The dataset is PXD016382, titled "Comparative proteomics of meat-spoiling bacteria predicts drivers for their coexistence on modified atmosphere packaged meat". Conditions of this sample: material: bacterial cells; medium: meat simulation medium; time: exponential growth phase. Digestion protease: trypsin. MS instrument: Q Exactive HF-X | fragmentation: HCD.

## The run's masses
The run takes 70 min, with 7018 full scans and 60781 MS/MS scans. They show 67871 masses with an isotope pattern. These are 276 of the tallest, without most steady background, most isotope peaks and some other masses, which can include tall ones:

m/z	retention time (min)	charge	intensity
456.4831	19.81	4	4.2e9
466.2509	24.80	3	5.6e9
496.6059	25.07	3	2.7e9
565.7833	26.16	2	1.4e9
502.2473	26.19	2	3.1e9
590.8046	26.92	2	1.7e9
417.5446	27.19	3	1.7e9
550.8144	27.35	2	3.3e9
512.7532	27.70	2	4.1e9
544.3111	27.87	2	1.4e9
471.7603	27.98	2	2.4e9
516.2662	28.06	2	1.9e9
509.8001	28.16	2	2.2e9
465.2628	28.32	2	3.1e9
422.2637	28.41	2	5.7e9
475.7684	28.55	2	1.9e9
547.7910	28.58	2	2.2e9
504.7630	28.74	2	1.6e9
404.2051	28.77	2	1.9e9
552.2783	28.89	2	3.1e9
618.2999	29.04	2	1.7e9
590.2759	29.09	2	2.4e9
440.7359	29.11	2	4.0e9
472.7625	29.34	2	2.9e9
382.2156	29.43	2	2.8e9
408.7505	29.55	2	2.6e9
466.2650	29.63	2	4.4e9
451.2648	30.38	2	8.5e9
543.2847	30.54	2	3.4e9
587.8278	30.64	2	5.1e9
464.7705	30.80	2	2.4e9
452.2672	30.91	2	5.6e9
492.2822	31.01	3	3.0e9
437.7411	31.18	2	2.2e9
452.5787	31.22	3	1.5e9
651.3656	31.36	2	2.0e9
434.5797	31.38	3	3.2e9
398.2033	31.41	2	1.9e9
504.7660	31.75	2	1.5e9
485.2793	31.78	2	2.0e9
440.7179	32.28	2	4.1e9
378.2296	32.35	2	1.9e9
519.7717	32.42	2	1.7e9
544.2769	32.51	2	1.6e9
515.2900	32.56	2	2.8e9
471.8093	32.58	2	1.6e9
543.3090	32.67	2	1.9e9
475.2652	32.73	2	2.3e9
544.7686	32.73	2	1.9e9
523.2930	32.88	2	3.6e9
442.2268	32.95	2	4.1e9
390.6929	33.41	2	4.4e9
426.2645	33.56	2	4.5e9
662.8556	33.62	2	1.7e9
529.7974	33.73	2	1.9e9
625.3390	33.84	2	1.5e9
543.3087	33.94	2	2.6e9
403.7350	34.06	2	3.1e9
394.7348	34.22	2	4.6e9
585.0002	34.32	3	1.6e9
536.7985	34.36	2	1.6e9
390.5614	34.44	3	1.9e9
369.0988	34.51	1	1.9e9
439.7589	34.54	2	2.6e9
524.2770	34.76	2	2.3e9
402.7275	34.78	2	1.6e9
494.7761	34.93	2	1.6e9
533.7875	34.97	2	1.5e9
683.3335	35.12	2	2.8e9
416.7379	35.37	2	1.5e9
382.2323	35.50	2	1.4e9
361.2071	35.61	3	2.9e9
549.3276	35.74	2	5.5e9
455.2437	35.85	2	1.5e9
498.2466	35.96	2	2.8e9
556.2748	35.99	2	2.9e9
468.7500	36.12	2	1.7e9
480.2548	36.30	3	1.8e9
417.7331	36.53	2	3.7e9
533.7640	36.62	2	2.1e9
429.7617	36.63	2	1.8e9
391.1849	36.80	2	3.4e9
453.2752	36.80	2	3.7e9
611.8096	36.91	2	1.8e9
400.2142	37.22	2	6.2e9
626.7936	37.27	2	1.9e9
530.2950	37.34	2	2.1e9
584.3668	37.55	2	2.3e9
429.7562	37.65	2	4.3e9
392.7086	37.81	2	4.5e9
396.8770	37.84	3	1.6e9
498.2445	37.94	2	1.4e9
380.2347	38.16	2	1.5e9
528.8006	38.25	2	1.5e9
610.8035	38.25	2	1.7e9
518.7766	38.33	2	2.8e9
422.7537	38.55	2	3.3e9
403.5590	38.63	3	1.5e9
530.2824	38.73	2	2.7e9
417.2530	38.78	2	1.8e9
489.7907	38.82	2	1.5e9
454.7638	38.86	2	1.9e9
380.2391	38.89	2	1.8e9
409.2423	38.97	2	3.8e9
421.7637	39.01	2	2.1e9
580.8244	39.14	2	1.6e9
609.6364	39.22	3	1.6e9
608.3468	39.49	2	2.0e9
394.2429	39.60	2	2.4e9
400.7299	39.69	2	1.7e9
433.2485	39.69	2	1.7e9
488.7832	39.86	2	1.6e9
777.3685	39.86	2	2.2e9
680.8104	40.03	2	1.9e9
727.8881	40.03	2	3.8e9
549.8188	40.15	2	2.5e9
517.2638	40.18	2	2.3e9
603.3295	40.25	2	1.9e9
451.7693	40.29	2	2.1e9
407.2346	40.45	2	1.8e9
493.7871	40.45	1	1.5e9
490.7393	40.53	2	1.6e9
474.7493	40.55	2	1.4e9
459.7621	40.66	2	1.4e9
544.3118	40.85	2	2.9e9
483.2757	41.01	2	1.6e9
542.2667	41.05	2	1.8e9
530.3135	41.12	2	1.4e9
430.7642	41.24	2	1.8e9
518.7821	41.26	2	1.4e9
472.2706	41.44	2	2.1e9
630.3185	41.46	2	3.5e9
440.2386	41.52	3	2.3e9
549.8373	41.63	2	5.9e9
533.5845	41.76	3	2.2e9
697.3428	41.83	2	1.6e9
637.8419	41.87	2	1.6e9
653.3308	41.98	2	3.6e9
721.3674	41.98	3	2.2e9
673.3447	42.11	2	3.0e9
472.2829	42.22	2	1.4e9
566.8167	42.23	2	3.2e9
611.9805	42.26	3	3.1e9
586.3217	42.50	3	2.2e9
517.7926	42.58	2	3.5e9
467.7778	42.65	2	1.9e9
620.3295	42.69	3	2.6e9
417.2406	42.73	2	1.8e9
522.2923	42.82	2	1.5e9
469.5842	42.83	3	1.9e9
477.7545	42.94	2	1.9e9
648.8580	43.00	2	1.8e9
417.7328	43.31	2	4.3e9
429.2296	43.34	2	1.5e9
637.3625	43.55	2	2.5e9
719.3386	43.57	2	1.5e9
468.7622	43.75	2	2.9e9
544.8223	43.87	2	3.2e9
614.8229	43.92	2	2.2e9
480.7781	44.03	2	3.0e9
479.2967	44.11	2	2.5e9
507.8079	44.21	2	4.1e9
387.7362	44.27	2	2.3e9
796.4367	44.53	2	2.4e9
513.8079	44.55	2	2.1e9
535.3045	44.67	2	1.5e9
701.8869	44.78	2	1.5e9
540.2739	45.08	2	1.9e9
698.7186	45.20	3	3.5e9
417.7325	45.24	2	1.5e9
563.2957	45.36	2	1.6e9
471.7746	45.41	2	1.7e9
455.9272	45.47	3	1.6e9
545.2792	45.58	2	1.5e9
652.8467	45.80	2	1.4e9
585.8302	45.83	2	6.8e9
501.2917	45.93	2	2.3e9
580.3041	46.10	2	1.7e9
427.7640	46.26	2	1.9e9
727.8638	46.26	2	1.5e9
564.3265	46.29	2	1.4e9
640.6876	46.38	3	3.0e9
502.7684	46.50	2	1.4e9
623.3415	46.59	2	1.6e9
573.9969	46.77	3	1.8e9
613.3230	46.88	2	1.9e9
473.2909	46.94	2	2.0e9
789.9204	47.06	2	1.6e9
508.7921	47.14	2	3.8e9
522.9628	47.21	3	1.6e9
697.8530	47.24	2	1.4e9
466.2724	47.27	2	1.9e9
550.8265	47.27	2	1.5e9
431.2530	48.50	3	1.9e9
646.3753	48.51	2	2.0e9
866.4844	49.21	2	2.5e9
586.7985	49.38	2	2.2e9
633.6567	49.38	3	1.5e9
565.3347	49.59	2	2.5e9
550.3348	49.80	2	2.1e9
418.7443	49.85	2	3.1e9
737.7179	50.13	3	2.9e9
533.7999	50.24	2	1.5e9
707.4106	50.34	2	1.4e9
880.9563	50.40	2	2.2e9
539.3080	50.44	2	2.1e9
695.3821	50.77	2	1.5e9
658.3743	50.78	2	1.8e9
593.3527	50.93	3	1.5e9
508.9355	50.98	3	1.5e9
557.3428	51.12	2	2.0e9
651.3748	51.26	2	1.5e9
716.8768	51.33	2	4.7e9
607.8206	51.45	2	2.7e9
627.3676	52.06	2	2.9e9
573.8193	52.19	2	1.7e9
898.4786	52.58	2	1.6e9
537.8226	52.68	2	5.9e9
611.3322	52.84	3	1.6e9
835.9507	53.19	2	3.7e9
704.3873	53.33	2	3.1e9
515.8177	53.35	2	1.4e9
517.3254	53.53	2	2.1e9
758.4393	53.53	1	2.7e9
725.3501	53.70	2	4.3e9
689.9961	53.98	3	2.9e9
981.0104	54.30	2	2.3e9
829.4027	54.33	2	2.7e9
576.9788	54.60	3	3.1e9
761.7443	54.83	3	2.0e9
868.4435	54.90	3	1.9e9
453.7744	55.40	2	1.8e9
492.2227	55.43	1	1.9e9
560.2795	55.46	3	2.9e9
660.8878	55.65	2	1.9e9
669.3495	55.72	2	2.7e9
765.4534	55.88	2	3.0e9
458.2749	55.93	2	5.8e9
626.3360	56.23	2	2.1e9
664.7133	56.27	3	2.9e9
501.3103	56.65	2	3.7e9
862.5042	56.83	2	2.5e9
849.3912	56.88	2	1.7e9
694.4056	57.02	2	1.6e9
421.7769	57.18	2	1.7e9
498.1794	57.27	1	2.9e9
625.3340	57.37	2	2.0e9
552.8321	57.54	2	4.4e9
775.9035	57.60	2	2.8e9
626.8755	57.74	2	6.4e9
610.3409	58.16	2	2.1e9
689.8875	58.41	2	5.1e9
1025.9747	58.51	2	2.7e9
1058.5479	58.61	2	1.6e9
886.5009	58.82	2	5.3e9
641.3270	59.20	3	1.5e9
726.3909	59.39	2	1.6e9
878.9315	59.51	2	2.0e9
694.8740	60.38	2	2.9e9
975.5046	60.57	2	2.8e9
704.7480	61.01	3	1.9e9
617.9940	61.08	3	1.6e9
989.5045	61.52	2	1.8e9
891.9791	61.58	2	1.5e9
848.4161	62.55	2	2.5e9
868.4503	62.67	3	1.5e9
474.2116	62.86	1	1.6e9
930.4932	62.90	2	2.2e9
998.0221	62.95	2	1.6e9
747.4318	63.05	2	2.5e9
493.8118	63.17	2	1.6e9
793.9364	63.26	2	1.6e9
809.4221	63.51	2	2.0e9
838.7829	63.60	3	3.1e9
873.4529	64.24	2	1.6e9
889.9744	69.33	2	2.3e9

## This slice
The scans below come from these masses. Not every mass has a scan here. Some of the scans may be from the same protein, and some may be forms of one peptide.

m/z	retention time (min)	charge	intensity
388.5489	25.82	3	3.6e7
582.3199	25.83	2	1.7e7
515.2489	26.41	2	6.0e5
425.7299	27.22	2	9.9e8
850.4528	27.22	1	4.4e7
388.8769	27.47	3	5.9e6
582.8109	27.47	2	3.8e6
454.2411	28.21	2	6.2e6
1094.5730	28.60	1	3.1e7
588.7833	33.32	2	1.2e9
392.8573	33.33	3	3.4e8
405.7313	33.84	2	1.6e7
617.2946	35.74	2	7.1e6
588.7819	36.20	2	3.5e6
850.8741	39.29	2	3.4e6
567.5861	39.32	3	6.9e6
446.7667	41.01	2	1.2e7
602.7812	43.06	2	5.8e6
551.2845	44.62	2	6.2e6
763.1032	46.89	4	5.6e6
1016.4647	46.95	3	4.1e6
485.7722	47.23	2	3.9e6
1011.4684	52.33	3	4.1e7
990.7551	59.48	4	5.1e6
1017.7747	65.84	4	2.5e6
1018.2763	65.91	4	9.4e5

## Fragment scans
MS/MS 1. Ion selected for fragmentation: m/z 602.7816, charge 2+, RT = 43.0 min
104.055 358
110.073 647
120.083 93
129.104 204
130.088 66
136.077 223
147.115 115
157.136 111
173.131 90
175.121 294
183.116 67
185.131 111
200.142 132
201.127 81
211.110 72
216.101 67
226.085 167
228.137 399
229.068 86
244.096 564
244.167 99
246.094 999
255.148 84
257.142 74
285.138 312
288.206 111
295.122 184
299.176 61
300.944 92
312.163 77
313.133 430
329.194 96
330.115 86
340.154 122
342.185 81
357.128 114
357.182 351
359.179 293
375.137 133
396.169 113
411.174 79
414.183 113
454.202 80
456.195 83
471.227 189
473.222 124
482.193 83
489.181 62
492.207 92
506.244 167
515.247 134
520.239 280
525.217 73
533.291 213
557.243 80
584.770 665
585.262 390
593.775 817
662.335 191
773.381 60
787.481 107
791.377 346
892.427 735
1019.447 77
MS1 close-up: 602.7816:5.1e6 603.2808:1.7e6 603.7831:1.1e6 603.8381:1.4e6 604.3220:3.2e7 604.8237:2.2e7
Hits:
1. [Formyl]-FHTEEGFGPR (85%)
2. other (15%)
Source protein: Lactonase family protein (KII88_00795, A0AB35FXC4)
Fragment annotation:
Imm-H: 110.07
Imm-F: 120.08
y(1): 175.12
y(2)-NH3: 255.15
a(2): 285.14
b(2)-H2O: 295.12
b(2): 313.13
y(3): 329.19
b(3)-H2O: 396.17
b(3): 414.18
y(9)-H2O++: 506.24
y(9)++: 515.25
b(4)-H2O: 525.22
y(5): 533.29
parent-H2O++: 593.78
y(6): 662.34
y(7): 791.38
y(8): 892.43

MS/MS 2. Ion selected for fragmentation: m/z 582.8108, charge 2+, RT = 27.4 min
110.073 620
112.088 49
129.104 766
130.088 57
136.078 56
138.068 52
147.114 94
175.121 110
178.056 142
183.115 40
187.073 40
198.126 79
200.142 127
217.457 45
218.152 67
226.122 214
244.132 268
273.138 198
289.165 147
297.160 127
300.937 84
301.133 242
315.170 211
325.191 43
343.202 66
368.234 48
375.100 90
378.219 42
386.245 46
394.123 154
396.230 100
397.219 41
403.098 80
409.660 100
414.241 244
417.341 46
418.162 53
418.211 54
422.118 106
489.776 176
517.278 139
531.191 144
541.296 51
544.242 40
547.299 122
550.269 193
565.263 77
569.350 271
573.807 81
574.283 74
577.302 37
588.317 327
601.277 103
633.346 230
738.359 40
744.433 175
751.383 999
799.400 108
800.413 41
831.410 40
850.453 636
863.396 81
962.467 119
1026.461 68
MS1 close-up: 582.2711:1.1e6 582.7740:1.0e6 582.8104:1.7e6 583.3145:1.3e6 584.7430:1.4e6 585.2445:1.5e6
Hits:
1. AN[Deamidated]KVYAVENR (99%)
Source protein: Lactonase family protein (KII88_00795, A0AB35FXC4)
Fragment annotation:
Imm-R-NH3: 112.09
Imm-Y: 136.08
y(1): 175.12
b(2): 187.07
y(2): 289.17
b(3)-H2O: 297.16
b(3): 315.17
internal N[Deamidated]KV: 343.20
a(4): 386.25
b(4)-H2O: 396.23
b(4): 414.24
y(3): 418.21
y(8)++: 489.78
y(4): 517.28
parent-H2O++: 573.81
b(5): 577.30
y(5): 588.32
y(6): 751.38
y(7): 850.45

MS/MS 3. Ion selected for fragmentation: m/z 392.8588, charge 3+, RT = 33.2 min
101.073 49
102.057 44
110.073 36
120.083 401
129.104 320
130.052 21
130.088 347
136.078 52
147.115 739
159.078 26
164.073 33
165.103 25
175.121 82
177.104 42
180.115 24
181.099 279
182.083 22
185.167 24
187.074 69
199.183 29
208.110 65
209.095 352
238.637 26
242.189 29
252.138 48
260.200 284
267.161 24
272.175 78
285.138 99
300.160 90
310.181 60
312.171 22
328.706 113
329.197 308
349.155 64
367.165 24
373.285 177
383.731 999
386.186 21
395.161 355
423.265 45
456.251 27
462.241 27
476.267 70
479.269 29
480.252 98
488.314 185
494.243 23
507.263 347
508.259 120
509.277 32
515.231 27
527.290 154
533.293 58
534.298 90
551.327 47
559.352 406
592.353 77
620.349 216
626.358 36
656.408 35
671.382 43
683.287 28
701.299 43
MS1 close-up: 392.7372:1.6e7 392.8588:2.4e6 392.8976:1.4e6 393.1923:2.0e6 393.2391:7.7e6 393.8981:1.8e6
Relative to scan 1, this peptide measures about 27.99 Da lighter. Shared peaks include scan 1's y(1), y(3) and y(5). Shifted by that mass: that scan's b(2) to 285.14, b(3) to 386.19.
Hits:
1. FHTEEGFGPR (99%)
Source protein: Lactonase family protein (KII88_00795, A0AB35FXC4)
Fragment annotation:
Imm-E: 102.06
Imm-H: 110.07
Imm-F: 120.08
y(3)++: 165.10
y(1): 175.12
y(4)++: 238.64
y(2): 272.18
b(2): 285.14
y(3)-NH3: 312.17
y(3): 329.20
b(3): 386.19
y(4): 476.27
b(4): 515.23
y(5): 533.29
b(6)-H2O: 683.29
b(6): 701.30

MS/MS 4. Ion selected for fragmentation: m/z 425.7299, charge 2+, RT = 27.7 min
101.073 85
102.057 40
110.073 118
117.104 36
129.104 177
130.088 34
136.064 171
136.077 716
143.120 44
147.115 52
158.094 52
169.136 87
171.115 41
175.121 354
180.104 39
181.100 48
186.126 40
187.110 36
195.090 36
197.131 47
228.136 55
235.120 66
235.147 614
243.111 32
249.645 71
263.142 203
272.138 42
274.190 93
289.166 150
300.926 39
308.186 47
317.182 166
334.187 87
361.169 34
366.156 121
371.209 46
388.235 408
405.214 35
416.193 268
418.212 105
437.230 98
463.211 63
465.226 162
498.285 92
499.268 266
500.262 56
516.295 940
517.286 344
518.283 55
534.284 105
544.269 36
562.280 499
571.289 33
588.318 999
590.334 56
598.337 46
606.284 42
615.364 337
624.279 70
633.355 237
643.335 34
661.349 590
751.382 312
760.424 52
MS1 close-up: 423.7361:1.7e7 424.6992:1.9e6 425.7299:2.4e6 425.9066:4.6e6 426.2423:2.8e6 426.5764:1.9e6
Relative to scan 2, this peptide measures about 314.16 Da lighter. Shared peaks include scan 2's y(1), y(2), y(3), y(5) and y(6). Moved by the same mass: that scan's b(5) to 263.14 (b(2) here).
Hits:
1. VYAVENR (99%)
Source protein: Lactonase family protein (KII88_00795, A0AB35FXC4)
Fragment annotation:
Imm-E: 102.06
Imm-Y: 136.08
internal AV-CO: 143.12
y(1)-NH3: 158.09
internal AV: 171.12
y(1): 175.12
a(2): 235.15
b(2): 263.14
y(2)-NH3: 272.14
y(2): 289.17
y(3): 418.21
y(4)-H2O: 499.27
y(5)-NH3: 571.29
y(5): 588.32
y(6): 751.38
Another precursor seems to contribute: VPHGGGGVVQNVR/3 at m/z 425.91, with b(2) 197.13, y(2) 274.19, y(3) 388.24, y(4) 516.30, b(7) 562.28, y(5) 615.36, b(8) 661.35, b(9) 760.42

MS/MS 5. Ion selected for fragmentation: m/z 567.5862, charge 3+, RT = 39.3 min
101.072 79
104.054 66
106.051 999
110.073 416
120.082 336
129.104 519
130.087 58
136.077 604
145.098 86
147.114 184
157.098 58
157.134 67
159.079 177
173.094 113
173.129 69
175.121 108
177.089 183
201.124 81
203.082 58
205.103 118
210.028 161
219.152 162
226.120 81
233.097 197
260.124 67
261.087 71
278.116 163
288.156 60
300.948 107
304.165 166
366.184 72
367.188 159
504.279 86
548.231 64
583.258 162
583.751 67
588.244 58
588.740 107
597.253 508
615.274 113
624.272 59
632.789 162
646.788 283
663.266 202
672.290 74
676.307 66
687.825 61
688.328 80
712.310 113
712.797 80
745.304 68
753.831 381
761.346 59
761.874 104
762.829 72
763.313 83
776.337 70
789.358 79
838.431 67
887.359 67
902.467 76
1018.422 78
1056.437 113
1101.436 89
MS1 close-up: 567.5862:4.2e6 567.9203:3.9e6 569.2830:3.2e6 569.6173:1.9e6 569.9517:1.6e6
Hits:
1. YNKDDGSFEHVMTAS (99%)
Source protein: Lactonase family protein (KII88_00795, A0AB35FXC4)
Fragment annotation:
Imm-M: 104.05
y(1): 106.05
Imm-H: 110.07
Imm-F: 120.08
Imm-Y: 136.08
internal TA-CO: 145.10
y(2)-H2O: 159.08
internal TA: 173.09
y(2): 177.09
internal MT-CO: 205.10
internal MT: 233.10
y(3)-H2O: 260.12
b(2)-NH3: 261.09
b(2): 278.12
internal EHV: 366.18
b(10)-H2O++: 588.24
b(10)-NH3++: 588.74
b(10)++: 597.25
b(11)++: 646.79
b(12)++: 712.31
b(13)-H2O++: 753.83
b(13)++: 762.83
b(9): 1056.44

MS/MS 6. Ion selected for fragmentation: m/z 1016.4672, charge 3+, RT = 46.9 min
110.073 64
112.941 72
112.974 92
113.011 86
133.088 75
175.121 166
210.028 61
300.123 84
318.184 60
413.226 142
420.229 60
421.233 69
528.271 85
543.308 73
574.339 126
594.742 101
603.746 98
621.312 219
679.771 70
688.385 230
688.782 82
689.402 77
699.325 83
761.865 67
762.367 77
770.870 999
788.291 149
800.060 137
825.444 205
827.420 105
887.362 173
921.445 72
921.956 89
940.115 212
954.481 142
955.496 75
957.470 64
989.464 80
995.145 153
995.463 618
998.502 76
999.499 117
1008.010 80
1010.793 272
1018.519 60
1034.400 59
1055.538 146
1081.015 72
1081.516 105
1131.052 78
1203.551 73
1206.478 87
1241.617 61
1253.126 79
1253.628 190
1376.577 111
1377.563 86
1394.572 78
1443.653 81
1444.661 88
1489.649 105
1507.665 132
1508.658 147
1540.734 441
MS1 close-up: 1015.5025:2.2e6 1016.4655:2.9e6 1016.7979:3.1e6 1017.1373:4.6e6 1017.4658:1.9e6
Hits:
1. DDGSFEHVM[Oxidation]TASTIPSDWTEHNGSAALR (99%)
Source protein: Lactonase family protein (KII88_00795, A0AB35FXC4)
Fragment annotation:
Imm-H: 110.07
y(1): 175.12
internal PSD: 300.12
y(8)++: 413.23
y(10)++: 528.27
y(6): 574.34
b(11)-H2O++: 594.74
b(11)++: 603.75
y(11)++: 621.31
y(7): 688.39
b(13)-H2O++: 688.78
y(14)-H2O++: 761.87
y(14)-NH3++: 762.37
y(14)++: 770.87
b(7): 788.29
y(8): 825.44
y(15)++: 827.42
b(8): 887.36
y(17)++: 921.45
y(9): 954.48
y(19)-H2O++: 998.50
parent-NH3+++: 1010.79
b(9): 1034.40
y(10): 1055.54
y(20)++: 1081.02
y(20)++ M+1: 1081.52
b(11): 1206.48
y(11): 1241.62
b(13)-H2O: 1376.58
b(13): 1394.57
b(14)-CH4SO: 1443.65
b(14)-CH4SO M+1: 1444.66
b(14)-H2O: 1489.65
b(14): 1507.67
b(14) M+1: 1508.66
y(14): 1540.73

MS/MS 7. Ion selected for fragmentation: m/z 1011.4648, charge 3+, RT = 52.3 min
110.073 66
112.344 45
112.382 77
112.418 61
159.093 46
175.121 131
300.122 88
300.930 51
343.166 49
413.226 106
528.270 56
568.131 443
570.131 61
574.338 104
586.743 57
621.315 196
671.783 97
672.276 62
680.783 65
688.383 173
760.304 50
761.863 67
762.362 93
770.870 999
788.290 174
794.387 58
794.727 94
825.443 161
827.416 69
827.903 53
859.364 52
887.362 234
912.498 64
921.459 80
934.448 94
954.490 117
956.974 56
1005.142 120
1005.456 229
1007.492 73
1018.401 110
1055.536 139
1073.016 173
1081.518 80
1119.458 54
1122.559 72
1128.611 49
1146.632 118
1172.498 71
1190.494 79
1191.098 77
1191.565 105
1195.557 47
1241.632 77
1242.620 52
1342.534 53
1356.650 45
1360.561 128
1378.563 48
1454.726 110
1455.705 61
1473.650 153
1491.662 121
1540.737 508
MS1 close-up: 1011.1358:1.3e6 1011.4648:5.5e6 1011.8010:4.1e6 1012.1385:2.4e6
Hits:
1. DDGSFEHVMTASTIPSDWTEHNGSAALR picked at isotope +1 (99%)
Source protein: Lactonase family protein (KII88_00795, A0AB35FXC4)
Fragment annotation:
Imm-H: 110.07
Imm-W: 159.09
y(1): 175.12
internal PSD: 300.12
y(8)++: 413.23
y(10)++: 528.27
y(6): 574.34
b(11)-H2O++: 586.74
y(11)++: 621.32
b(13)-H2O++: 680.78
y(7): 688.38
a(7): 760.30
y(14)-H2O++: 761.86
y(14)-NH3++: 762.36
y(14)++: 770.87
b(7): 788.29
y(8): 825.44
y(15)++: 827.42
a(8): 859.36
b(8): 887.36
y(17)++: 921.46
y(26)+++: 934.45
y(9): 954.49
y(18)++: 956.97
parent-H2O+++: 1005.14
parent-NH3+++: 1005.46
y(19)++: 1007.49
b(9): 1018.40
y(10): 1055.54
y(20)++: 1073.02
b(10): 1119.46
y(21)++: 1122.56
b(21)++: 1172.50
b(11): 1190.49
y(22)++: 1191.10
y(11): 1241.63
y(12): 1356.65
b(13)-H2O: 1360.56
b(13): 1378.56
b(14)-H2O: 1473.65
b(14): 1491.66
y(14): 1540.74

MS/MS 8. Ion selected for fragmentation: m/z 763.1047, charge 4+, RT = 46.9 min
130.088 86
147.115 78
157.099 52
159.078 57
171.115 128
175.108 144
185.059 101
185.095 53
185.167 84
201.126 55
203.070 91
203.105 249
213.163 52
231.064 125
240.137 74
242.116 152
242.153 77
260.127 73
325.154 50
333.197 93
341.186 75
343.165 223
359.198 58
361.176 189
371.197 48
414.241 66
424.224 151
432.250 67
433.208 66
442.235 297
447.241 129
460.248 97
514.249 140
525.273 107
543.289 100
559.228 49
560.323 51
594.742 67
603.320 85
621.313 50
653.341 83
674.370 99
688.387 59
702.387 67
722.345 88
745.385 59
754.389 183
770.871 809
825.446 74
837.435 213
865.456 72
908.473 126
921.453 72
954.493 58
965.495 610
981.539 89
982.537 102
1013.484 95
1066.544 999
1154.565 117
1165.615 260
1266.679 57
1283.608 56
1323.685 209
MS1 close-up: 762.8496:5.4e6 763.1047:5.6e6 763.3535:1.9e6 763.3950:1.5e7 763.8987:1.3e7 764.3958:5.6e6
Hits:
1. DDGSFEHVM[Oxidation]TASTIPSDWTEHNGSAALR picked at isotope +2 (85%)
2. other (15%)
Source protein: Lactonase family protein (KII88_00795, A0AB35FXC4)
Fragment annotation:
a(2): 203.07
b(2): 231.06
y(14)+++: 514.25
b(10)-H2O++: 559.23
b(11)-H2O++: 594.74
y(11)++: 621.31
y(7): 688.39
y(13)++: 722.35
y(14)++: 770.87
y(8): 825.45
y(17)++: 921.45
y(9): 954.49

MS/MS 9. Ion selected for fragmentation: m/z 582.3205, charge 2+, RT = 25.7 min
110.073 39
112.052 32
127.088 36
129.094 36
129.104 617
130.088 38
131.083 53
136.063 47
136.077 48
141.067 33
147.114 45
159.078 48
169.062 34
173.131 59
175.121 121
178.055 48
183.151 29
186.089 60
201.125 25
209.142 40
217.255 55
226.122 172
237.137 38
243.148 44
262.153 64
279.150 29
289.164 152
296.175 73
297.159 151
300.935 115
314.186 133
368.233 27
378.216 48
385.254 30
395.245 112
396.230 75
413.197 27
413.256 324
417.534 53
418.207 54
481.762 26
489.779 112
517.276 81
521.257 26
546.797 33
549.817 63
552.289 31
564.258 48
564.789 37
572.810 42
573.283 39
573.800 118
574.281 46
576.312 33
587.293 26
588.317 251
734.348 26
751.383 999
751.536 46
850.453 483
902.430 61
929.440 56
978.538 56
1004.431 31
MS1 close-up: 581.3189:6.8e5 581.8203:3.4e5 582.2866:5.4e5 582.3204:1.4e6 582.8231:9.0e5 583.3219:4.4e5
Compared with scan 2, the neutral mass is about 0.98 Da lighter. Recurring here: that scan's y(1), y(2), y(3), y(4), y(5), y(6), y(7) and y(8)++. Shifted by that mass: scan 2's b(2) to 186.09, b(3) to 314.19, b(4) to 413.26, b(5) to 576.31.
Hits:
1. ANKVYAVENR (99%)
Source protein: Lactonase family protein (KII88_00795, A0AB35FXC4)
Fragment annotation:
Imm-Y: 136.08
b(2)-NH3: 169.06
y(1): 175.12
b(2): 186.09
internal NK: 243.15
y(2): 289.16
b(3)-H2O: 296.18
b(3)-NH3: 297.16
b(3): 314.19
b(4)-H2O: 395.25
b(4)-NH3: 396.23
b(4): 413.26
y(3): 418.21
y(8)++: 489.78
y(4): 517.28
y(9)++: 546.80
parent-NH3++: 573.80
b(5): 576.31
y(5): 588.32
y(6)-NH3: 734.35
y(6): 751.38
y(7): 850.45
y(8): 978.54

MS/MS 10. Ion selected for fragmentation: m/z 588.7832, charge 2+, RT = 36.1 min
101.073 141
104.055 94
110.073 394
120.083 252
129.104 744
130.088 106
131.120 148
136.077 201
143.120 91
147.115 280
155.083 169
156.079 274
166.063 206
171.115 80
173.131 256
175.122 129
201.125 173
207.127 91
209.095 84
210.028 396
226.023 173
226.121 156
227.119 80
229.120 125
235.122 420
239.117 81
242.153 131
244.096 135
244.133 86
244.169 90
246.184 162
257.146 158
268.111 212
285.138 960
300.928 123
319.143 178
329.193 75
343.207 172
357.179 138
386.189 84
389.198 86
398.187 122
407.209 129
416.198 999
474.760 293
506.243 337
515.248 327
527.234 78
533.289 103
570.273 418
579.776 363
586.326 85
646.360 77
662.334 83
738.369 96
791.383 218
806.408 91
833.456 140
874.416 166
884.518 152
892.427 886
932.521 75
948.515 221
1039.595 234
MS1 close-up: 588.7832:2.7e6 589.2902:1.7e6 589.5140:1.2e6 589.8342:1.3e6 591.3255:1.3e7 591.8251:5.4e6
Same neutral mass as scan 3, at another charge, but 3 min later. The peaks in common include that scan's b(2), b(3), y(1) and y(5).
Hits:
1. FHTEEGFGPR (99%)
Source protein: Lactonase family protein (KII88_00795, A0AB35FXC4)
Fragment annotation:
Imm-H: 110.07
Imm-F: 120.08
y(1): 175.12
a(2): 257.15
b(2): 285.14
b(3): 386.19
y(9)-H2O++: 506.24
y(9)++: 515.25
y(5): 533.29
parent-H2O++: 579.78
y(6): 662.33
y(7): 791.38
y(8)-H2O: 874.42
y(8): 892.43

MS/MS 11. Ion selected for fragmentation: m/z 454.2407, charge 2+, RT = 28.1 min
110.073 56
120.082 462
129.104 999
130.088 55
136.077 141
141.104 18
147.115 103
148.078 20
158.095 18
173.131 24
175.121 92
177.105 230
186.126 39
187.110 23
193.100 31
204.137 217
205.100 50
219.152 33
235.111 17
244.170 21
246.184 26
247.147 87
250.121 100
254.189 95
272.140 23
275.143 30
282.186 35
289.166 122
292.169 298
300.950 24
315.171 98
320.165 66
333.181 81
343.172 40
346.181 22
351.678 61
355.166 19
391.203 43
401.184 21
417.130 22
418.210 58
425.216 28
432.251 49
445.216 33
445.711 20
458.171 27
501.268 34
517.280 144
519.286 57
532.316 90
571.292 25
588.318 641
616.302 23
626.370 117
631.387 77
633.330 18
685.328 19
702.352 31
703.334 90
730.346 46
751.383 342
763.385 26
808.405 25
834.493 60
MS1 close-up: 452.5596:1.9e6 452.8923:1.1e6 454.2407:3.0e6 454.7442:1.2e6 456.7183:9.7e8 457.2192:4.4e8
Relative to scan 4, this peptide measures about 57.02 Da heavier. The peaks in common include scan 4's y(1), y(2), y(3), y(5) and y(6). Shifted by that mass: that scan's b(2) to 320.17.
Hits:
1. [Carbamidomethyl]-VYAVENR (70%)
2. other (30%)
Source protein: Lactonase family protein (KII88_00795, A0AB35FXC4), if the peptide is right
Fragment annotation:
a(1): 129.10
Imm-Y: 136.08
y(1)-NH3: 158.10
y(1): 175.12
internal YA: 235.11
y(2)-NH3: 272.14
y(2): 289.17
a(2): 292.17
b(2): 320.17
b(3): 391.20
y(3)-NH3: 401.18
y(3): 418.21
y(4): 517.28
y(5)-NH3: 571.29
y(5): 588.32
y(6): 751.38

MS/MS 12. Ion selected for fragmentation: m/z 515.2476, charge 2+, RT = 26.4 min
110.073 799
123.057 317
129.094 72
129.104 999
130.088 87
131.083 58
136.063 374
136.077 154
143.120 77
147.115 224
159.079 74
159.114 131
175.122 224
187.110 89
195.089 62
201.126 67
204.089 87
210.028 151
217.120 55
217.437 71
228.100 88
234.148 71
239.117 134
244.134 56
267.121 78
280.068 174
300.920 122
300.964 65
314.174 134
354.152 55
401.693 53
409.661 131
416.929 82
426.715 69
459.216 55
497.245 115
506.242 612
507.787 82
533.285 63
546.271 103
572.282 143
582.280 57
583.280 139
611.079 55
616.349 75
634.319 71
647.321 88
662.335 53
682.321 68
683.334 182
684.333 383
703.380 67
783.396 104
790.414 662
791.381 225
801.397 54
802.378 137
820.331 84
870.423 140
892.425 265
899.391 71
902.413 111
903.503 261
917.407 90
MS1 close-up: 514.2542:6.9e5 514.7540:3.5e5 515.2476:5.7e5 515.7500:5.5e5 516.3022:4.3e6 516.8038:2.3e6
Compared with scan 10, this peptide measures about 147.07 Da lighter. Recurring here: that scan's y(1), y(5), y(6), y(7) and y(8). Moved by the same mass: that scan's b(3) to 239.12 (b(2) here).
Hits:
1. HTEEGFGPR (85%)
2. other (15%)
Source protein: Lactonase family protein (KII88_00795, A0AB35FXC4)
Fragment annotation:
Imm-H: 110.07
y(1): 175.12
b(2): 239.12
parent-H2O++: 506.24
y(5): 533.29
y(6): 662.34
y(7): 791.38
y(8): 892.43

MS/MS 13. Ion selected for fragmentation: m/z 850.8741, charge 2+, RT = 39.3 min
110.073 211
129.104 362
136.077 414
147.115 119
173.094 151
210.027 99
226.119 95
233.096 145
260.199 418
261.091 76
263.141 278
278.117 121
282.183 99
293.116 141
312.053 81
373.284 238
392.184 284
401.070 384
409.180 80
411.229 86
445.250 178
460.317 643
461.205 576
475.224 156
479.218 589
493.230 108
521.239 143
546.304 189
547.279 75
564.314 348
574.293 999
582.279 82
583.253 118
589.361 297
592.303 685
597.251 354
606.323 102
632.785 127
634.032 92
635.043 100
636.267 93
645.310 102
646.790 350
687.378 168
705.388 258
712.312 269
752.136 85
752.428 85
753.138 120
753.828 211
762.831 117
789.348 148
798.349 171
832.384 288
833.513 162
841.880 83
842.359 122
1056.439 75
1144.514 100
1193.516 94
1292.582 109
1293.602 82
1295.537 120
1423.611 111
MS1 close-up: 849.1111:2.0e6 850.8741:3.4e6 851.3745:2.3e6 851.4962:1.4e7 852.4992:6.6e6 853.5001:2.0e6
The same neutral mass as scan 5, at another charge and at about the same time. Shared peaks include that scan's b(2), b(9), b(10)++, b(11)++, b(12)++ and b(13)++.
Hits:
1. YNKDDGSFEHVMTAS (99%)
Source protein: Lactonase family protein (KII88_00795, A0AB35FXC4)
Fragment annotation:
Imm-H: 110.07
Imm-Y: 136.08
b(2)-NH3: 261.09
b(2): 278.12
y(4): 409.18
b(4): 521.24
b(10)++: 597.25
b(5): 636.27
y(6): 645.31
b(11)++: 646.79
b(12)++: 712.31
b(13)-H2O++: 753.83
b(13)++: 762.83
b(14)-H2O++: 789.35
b(14)++: 798.35
parent-H2O++: 841.88
parent-NH3++: 842.36
b(9): 1056.44
b(10): 1193.52
b(11): 1292.58
y(12): 1295.54
b(12): 1423.61

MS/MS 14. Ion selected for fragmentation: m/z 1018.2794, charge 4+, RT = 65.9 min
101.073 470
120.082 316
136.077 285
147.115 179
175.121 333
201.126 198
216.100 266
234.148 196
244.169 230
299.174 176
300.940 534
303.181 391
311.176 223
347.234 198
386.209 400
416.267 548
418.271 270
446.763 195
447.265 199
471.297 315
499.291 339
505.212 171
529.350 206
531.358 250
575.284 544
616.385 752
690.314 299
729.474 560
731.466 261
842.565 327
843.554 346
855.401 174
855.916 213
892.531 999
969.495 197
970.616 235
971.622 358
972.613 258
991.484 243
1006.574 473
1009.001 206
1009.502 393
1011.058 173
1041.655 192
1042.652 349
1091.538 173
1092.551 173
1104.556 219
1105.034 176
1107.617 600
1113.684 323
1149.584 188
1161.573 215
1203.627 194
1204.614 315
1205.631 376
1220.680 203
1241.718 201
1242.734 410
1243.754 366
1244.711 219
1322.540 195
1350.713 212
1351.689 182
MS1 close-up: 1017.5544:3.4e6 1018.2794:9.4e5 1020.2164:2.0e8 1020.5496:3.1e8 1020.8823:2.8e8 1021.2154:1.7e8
Hits:
1. ISQGIYQ[Deamidated]AELDTESQQLQNPTFINELTNPTYLALSK picked at isotope +1 (55%)
2. ISQGIYQAELDTESQQLQNPTFINELTNPTYLALSK picked at isotope +2 (20%)
3. ISQGIYQAELDTESQQLQN[Deamidated]PTFINELTNPTYLALSK picked at isotope +1 (5%)
4. ISQGIYQAELDTESQQLQNPTFIN[Deamidated]ELTNPTYLALSK picked at isotope +1 (5%)
5. other (15%)
Source protein: a variant or close relative of Lactonase family protein (KII88_00795, A0AB35FXC4)
Fragment annotation, taking the likeliest candidate:
Imm-Q: 101.07
Imm-F: 120.08
Imm-Y: 136.08
y(1): 147.12
b(2): 201.13
y(2): 234.15
internal QGI: 299.17
b(3)-H2O: 311.18
y(3): 347.23
b(4): 386.21
y(4): 418.27
y(8)++: 446.76
y(8)++ M+1: 447.27
a(5): 471.30
b(5): 499.29
y(5): 531.36
y(8): 892.53
b(9): 991.48
y(9): 1006.57
b(10): 1104.56
y(10): 1107.62

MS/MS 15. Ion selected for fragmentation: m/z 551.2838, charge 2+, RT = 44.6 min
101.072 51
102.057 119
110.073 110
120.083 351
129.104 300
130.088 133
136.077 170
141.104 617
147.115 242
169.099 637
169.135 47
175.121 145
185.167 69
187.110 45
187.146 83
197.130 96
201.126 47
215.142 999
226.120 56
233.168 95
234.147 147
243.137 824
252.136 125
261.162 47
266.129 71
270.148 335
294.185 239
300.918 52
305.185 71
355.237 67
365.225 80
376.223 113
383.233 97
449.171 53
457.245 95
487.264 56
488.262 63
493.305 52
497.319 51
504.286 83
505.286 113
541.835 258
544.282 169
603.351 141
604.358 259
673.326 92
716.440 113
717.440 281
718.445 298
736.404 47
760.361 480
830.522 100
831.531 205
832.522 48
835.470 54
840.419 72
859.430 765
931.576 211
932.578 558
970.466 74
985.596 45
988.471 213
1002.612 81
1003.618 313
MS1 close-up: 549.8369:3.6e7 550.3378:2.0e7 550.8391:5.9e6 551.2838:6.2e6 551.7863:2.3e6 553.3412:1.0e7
Hits:
1. LEVSESYFK (99%)
Source protein: Rrf2 family transcriptional regulator (KIJ07_01155, A0ABS7V1P6)
Fragment annotation:
Imm-E: 102.06
Imm-F: 120.08
y(1)-H2O: 129.10
y(1)-NH3: 130.09
Imm-Y: 136.08
y(1): 147.12
a(2): 215.14
b(2): 243.14
y(2): 294.19
y(3): 457.25
y(4): 544.28
y(5): 673.33
y(6): 760.36
y(7): 859.43
y(8)-H2O: 970.47
y(8): 988.47

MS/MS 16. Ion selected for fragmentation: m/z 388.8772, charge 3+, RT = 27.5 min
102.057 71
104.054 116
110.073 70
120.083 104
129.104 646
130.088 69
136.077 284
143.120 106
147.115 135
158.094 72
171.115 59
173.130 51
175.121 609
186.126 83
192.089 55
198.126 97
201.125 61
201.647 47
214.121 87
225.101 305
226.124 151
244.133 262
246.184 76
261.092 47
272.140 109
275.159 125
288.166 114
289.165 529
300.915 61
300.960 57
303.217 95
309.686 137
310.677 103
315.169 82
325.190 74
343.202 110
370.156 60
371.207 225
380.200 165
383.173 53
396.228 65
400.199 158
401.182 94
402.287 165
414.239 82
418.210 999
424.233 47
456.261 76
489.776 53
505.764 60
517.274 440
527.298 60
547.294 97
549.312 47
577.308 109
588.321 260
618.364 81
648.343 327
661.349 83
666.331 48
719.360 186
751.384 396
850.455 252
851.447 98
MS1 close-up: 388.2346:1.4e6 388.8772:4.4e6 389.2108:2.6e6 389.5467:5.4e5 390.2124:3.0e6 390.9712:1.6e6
Same neutral mass as scan 2, in a different charge state and at about the same time. Recurring here: that scan's y(1), y(2), y(3), y(4), y(5), y(6), y(7) and y(8)++.
Hits:
1. AN[Deamidated]KVYAVENR (99%)
Source protein: Lactonase family protein (KII88_00795, A0AB35FXC4)
Fragment annotation:
Imm-E: 102.06
Imm-Y: 136.08
internal AV-CO: 143.12
y(1)-NH3: 158.09
internal AV: 171.12
y(1): 175.12
internal N[Deamidated]K: 244.13
y(2)-NH3: 272.14
y(2): 289.17
b(3): 315.17
internal N[Deamidated]KV: 343.20
b(4)-H2O: 396.23
y(3)-H2O: 400.20
y(3)-NH3: 401.18
b(4): 414.24
y(3): 418.21
y(8)++: 489.78
y(4): 517.27
y(9)++: 547.29
a(5): 549.31
b(5): 577.31
y(5): 588.32
b(6): 648.34
y(6): 751.38
y(7): 850.46

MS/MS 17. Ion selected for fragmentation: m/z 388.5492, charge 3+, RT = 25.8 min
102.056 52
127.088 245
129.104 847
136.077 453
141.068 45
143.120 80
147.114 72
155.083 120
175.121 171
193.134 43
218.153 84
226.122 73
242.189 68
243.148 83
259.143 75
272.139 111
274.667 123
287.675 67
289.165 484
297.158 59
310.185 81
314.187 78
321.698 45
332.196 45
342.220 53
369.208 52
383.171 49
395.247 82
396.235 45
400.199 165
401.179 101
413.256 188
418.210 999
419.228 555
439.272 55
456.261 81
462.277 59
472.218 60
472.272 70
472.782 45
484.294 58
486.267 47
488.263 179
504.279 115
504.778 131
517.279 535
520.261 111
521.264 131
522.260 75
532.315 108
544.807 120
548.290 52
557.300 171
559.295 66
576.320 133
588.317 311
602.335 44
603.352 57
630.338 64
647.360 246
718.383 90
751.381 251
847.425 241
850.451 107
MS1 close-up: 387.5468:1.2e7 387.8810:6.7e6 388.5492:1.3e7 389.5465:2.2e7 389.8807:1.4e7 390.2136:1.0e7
Same neutral mass as scan 9, in a different charge state and at about the same time. Shared peaks include scan 9's b(5), y(1), y(2), y(3), y(4), y(5), y(6) and y(7).
Hits:
1. ANKVYAVENR (99%)
Source protein: Lactonase family protein (KII88_00795, A0AB35FXC4)
Fragment annotation:
Imm-E: 102.06
Imm-Y: 136.08
y(1): 175.12
internal NK: 243.15
y(4)++: 259.14
y(2)-NH3: 272.14
y(2): 289.17
b(3)-NH3: 297.16
b(3): 314.19
internal NKV: 342.22
b(4)-H2O: 395.25
y(3)-H2O: 400.20
y(3)-NH3: 401.18
b(4): 413.26
y(3): 418.21
internal KVYA: 462.28
y(4): 517.28
b(5)-NH3: 559.30
b(5): 576.32
y(5): 588.32
b(6)-NH3: 630.34
b(6): 647.36
y(6): 751.38
y(7): 850.45

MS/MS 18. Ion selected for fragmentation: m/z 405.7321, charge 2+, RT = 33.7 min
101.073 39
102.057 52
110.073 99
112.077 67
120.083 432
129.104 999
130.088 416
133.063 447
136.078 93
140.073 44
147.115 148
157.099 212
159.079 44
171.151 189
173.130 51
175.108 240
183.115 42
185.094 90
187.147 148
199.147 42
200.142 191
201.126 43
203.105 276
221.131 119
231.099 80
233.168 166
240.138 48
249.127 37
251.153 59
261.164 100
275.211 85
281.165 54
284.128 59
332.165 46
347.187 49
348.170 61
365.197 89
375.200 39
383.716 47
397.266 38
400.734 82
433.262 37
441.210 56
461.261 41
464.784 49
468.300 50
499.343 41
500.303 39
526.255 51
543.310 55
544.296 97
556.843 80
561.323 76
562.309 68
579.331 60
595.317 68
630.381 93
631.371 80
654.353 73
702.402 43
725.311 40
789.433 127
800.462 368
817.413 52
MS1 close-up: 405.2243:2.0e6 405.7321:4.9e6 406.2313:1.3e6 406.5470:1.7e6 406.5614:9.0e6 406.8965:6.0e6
Hits: no peptide assigned

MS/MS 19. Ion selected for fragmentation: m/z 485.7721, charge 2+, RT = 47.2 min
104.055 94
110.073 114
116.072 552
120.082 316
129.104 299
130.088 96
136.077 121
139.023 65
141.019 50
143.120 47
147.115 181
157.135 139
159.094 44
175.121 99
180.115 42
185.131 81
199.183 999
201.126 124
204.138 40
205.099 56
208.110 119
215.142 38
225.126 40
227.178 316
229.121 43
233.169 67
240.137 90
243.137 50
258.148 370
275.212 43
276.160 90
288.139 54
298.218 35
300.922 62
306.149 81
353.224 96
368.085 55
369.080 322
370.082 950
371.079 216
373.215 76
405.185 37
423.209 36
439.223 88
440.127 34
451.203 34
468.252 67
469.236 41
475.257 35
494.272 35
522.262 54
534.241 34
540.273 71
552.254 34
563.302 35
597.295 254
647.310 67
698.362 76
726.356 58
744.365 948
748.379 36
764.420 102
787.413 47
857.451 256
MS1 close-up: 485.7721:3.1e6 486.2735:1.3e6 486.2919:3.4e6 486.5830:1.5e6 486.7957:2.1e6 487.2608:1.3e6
Hits:
1. ILFGTYT[Formyl]K (90%)
Source protein: Lactonase family protein (KII88_00795, A0AB35FXC4)
Fragment annotation:
Imm-F: 120.08
y(1)-H2O: 129.10
y(1)-NH3: 130.09
Imm-Y: 136.08
y(1): 147.12
a(2): 199.18
internal FG: 205.10
b(2): 227.18
y(2)-H2O: 258.15
y(2): 276.16
internal FGT-H2O: 288.14
internal FGT: 306.15
y(3): 439.22
y(4)-H2O: 522.26
y(4): 540.27
y(5): 597.30
y(6)-H2O: 726.36
y(6): 744.37
y(7): 857.45

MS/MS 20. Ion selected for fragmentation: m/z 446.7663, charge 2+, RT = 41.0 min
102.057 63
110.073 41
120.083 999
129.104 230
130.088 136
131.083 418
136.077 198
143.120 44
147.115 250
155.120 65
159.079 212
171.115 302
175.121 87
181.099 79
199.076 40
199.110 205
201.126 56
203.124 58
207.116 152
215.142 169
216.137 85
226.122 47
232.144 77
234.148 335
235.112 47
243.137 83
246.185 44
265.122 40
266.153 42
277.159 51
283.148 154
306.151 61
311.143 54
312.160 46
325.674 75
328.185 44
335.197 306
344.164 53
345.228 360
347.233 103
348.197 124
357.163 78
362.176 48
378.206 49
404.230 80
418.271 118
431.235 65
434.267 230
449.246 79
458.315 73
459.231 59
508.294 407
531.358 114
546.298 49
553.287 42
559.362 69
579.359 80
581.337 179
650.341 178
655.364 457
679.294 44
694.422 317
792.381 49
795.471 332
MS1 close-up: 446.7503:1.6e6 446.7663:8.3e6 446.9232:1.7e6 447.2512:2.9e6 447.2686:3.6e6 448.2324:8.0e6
Hits:
1. PTYLALSK (99%)
Source protein: Lactonase family protein (KII88_00795, A0AB35FXC4)
Fragment annotation:
y(1)-H2O: 129.10
y(1)-NH3: 130.09
Imm-Y: 136.08
y(1): 147.12
a(2): 171.12
b(2)-H2O: 181.10
b(2): 199.11
y(4)-NH3++: 201.13
y(2)-H2O: 216.14
y(2): 234.15
b(3)-H2O: 344.16
y(3): 347.23
internal YLA: 348.20
b(3): 362.18
internal TYL: 378.21
y(4): 418.27
internal TYLA: 449.25
y(5): 531.36
b(5): 546.30
y(6): 694.42
y(7): 795.47

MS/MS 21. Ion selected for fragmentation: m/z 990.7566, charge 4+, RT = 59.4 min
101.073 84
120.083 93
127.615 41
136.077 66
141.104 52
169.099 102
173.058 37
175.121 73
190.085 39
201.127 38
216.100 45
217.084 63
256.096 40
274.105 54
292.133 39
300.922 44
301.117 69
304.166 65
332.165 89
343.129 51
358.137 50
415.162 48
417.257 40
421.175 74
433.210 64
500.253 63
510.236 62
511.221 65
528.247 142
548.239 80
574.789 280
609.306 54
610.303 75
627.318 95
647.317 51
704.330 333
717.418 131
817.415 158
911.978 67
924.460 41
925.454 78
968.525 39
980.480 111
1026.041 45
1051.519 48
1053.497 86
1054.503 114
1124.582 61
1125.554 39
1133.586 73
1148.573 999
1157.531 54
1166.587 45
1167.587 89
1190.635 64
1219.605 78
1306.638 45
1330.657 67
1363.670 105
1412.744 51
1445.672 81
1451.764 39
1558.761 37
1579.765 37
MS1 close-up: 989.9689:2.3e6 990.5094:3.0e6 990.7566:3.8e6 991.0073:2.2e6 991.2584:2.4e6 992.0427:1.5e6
Hits:
1. DGQGGIVTLDNSVRPIAEIDSQLSEGSAPAYIGVDEER picked at isotope +2 (98%)
Source protein: Lactonase family protein (KII88_00795, A0AB35FXC4)
Fragment annotation:
Imm-Q: 101.07
Imm-Y: 136.08
internal AP-CO: 141.10
internal AP: 169.10
b(2): 173.06
y(1): 175.12
internal VT: 201.13
internal SQ: 216.10
internal SE: 217.08
internal SEG-H2O: 256.10
internal SEG: 274.11
b(3): 301.12
y(2): 304.17
internal PAY: 332.17
b(4): 358.14
b(5): 415.16
y(3): 433.21
a(6): 500.25
b(6)-H2O: 510.24
b(6)-NH3: 511.22
b(6): 528.25
y(4): 548.24
y(10)++: 574.79
b(7)-H2O: 609.31
y(11)++: 610.30
b(7): 627.32
y(5): 647.32
y(6): 704.33
y(7): 817.42
b(18)++: 911.98
b(19)++: 968.53
y(8): 980.48
b(20)++: 1026.04
y(9): 1051.52
b(11)-NH3: 1053.50
b(11)-NH3 M+1: 1054.50
b(22)-H2O++: 1124.58
b(22)++: 1133.59
y(10): 1148.57
y(11): 1219.61
y(12): 1306.64
y(13): 1363.67
b(14): 1412.74
y(15): 1579.77

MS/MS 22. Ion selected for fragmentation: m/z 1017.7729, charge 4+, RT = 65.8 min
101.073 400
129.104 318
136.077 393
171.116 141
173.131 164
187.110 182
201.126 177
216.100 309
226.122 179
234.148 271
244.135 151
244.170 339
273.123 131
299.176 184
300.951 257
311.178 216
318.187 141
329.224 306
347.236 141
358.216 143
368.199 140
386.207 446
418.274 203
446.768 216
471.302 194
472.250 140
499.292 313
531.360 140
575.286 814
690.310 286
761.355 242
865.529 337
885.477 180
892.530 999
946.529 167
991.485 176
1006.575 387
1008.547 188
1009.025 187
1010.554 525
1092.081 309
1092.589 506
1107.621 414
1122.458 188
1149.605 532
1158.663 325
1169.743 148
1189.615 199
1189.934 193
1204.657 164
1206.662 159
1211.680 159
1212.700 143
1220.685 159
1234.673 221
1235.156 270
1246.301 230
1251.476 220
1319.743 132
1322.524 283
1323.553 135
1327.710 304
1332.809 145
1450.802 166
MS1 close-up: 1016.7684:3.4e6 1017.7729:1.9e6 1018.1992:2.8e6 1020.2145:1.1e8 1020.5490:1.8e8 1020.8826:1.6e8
Relative to scan 20, the neutral mass is about 3175.54 Da heavier. Shared peaks include scan 20's y(2), y(3), y(4) and y(5).
Hits:
1. ISQGIYQAELDTESQQLQNPTFINELTNPTYLALSK (90%)
Source protein: a variant or close relative of Lactonase family protein (KII88_00795, A0AB35FXC4)
Fragment annotation:
Imm-Q: 101.07
y(1)-H2O: 129.10
Imm-Y: 136.08
a(2): 173.13
b(2): 201.13
y(2): 234.15
internal SQG: 273.12
internal QGI: 299.18
b(3)-H2O: 311.18
y(3)-H2O: 329.22
y(3): 347.24
a(4): 358.22
b(4)-H2O: 368.20
b(4): 386.21
y(4): 418.27
y(8)++: 446.77
a(5): 471.30
b(5): 499.29
y(5): 531.36
y(8): 892.53
y(9): 1006.58
y(10): 1107.62

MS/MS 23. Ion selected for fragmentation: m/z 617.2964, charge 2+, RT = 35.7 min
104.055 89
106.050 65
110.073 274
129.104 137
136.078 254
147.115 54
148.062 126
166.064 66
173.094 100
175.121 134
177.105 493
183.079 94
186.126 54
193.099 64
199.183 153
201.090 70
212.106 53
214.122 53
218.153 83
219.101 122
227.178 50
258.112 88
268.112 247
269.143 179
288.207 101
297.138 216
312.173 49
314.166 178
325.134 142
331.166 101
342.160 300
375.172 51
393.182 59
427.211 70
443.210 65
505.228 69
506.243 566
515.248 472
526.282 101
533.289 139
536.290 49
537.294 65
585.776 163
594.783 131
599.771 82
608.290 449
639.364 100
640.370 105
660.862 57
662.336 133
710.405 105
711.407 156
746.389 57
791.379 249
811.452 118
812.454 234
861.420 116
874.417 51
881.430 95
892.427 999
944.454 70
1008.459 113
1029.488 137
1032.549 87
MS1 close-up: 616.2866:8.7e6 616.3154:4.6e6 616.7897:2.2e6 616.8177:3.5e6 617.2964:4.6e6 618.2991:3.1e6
Relative to scan 3, this peptide measures about 57.02 Da heavier. The peaks in common include that scan's y(1) and y(5). Shifted by that mass: scan 3's b(2) to 342.16, b(3) to 443.21.
Hits:
1. [Carbamidomethyl]-FHTEEGFGPR (70%)
2. other (30%)
Source protein: Lactonase family protein (KII88_00795, A0AB35FXC4), if the peptide is right
Fragment annotation:
Imm-H: 110.07
y(1): 175.12
a(1): 177.11
y(3)-NH3: 312.17
a(2): 314.17
b(2): 342.16
b(3): 443.21
y(9)-H2O++: 506.24
y(9)++: 515.25
y(5): 533.29
parent-H2O++: 608.29
y(6): 662.34
y(7): 791.38
y(8)-H2O: 874.42
y(8): 892.43
y(9): 1029.49

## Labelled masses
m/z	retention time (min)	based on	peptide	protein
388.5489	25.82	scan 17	ANKVYAVENR	Lactonase family protein (A0AB35FXC4)
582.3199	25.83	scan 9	ANKVYAVENR	Lactonase family protein (A0AB35FXC4)
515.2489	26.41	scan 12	HTEEGFGPR	Lactonase family protein (A0AB35FXC4)
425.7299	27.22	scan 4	VYAVENR	Lactonase family protein (A0AB35FXC4)
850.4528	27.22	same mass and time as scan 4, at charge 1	VYAVENR	Lactonase family protein (A0AB35FXC4)
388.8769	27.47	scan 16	AN[Deamidated]KVYAVENR	Lactonase family protein (A0AB35FXC4)
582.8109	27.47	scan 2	AN[Deamidated]KVYAVENR	Lactonase family protein (A0AB35FXC4)
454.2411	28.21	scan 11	[Carbamidomethyl]-VYAVENR (uncertain)	Lactonase family protein (A0AB35FXC4), if the peptide is right
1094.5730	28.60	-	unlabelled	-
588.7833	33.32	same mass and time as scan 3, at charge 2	FHTEEGFGPR	Lactonase family protein (A0AB35FXC4)
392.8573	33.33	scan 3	FHTEEGFGPR	Lactonase family protein (A0AB35FXC4)
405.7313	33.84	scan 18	unlabelled	-
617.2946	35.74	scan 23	[Carbamidomethyl]-FHTEEGFGPR (uncertain)	Lactonase family protein (A0AB35FXC4), if the peptide is right
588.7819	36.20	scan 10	FHTEEGFGPR	Lactonase family protein (A0AB35FXC4)
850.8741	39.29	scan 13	YNKDDGSFEHVMTAS	Lactonase family protein (A0AB35FXC4)
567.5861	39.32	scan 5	YNKDDGSFEHVMTAS	Lactonase family protein (A0AB35FXC4)
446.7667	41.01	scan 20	PTYLALSK	Lactonase family protein (A0AB35FXC4)
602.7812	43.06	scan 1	[Formyl]-FHTEEGFGPR	Lactonase family protein (A0AB35FXC4)
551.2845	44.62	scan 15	LEVSESYFK	Rrf2 family transcriptional regulator (A0ABS7V1P6)
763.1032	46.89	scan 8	DDGSFEHVM[Oxidation]TASTIPSDWTEHNGSAALR picked at isotope +2	Lactonase family protein (A0AB35FXC4)
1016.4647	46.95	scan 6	DDGSFEHVM[Oxidation]TASTIPSDWTEHNGSAALR	Lactonase family protein (A0AB35FXC4)
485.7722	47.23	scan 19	ILFGTYT[Formyl]K	Lactonase family protein (A0AB35FXC4)
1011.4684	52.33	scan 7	DDGSFEHVMTASTIPSDWTEHNGSAALR picked at isotope +1	Lactonase family protein (A0AB35FXC4)
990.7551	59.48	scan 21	DGQGGIVTLDNSVRPIAEIDSQLSEGSAPAYIGVDEER picked at isotope +2	Lactonase family protein (A0AB35FXC4)
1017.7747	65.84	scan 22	ISQGIYQAELDTESQQLQNPTFINELTNPTYLALSK	a variant or close relative of Lactonase family protein (A0AB35FXC4)
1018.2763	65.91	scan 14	ISQGIYQ[Deamidated]AELDTESQQLQNPTFINELTNPTYLALSK picked at isotope +1 (uncertain)	a variant or close relative of Lactonase family protein (A0AB35FXC4)

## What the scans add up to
- Scans 1, 2, 3, 4, 5, 6, 7, 8, 9, 10, 12, 13, 14, 16, 17, 19, 20, 21 and 22: 10 peptides of Lactonase family protein (KII88_00795, A0AB35FXC4) or of its close relatives. Scans 11 and 23 may belong here too.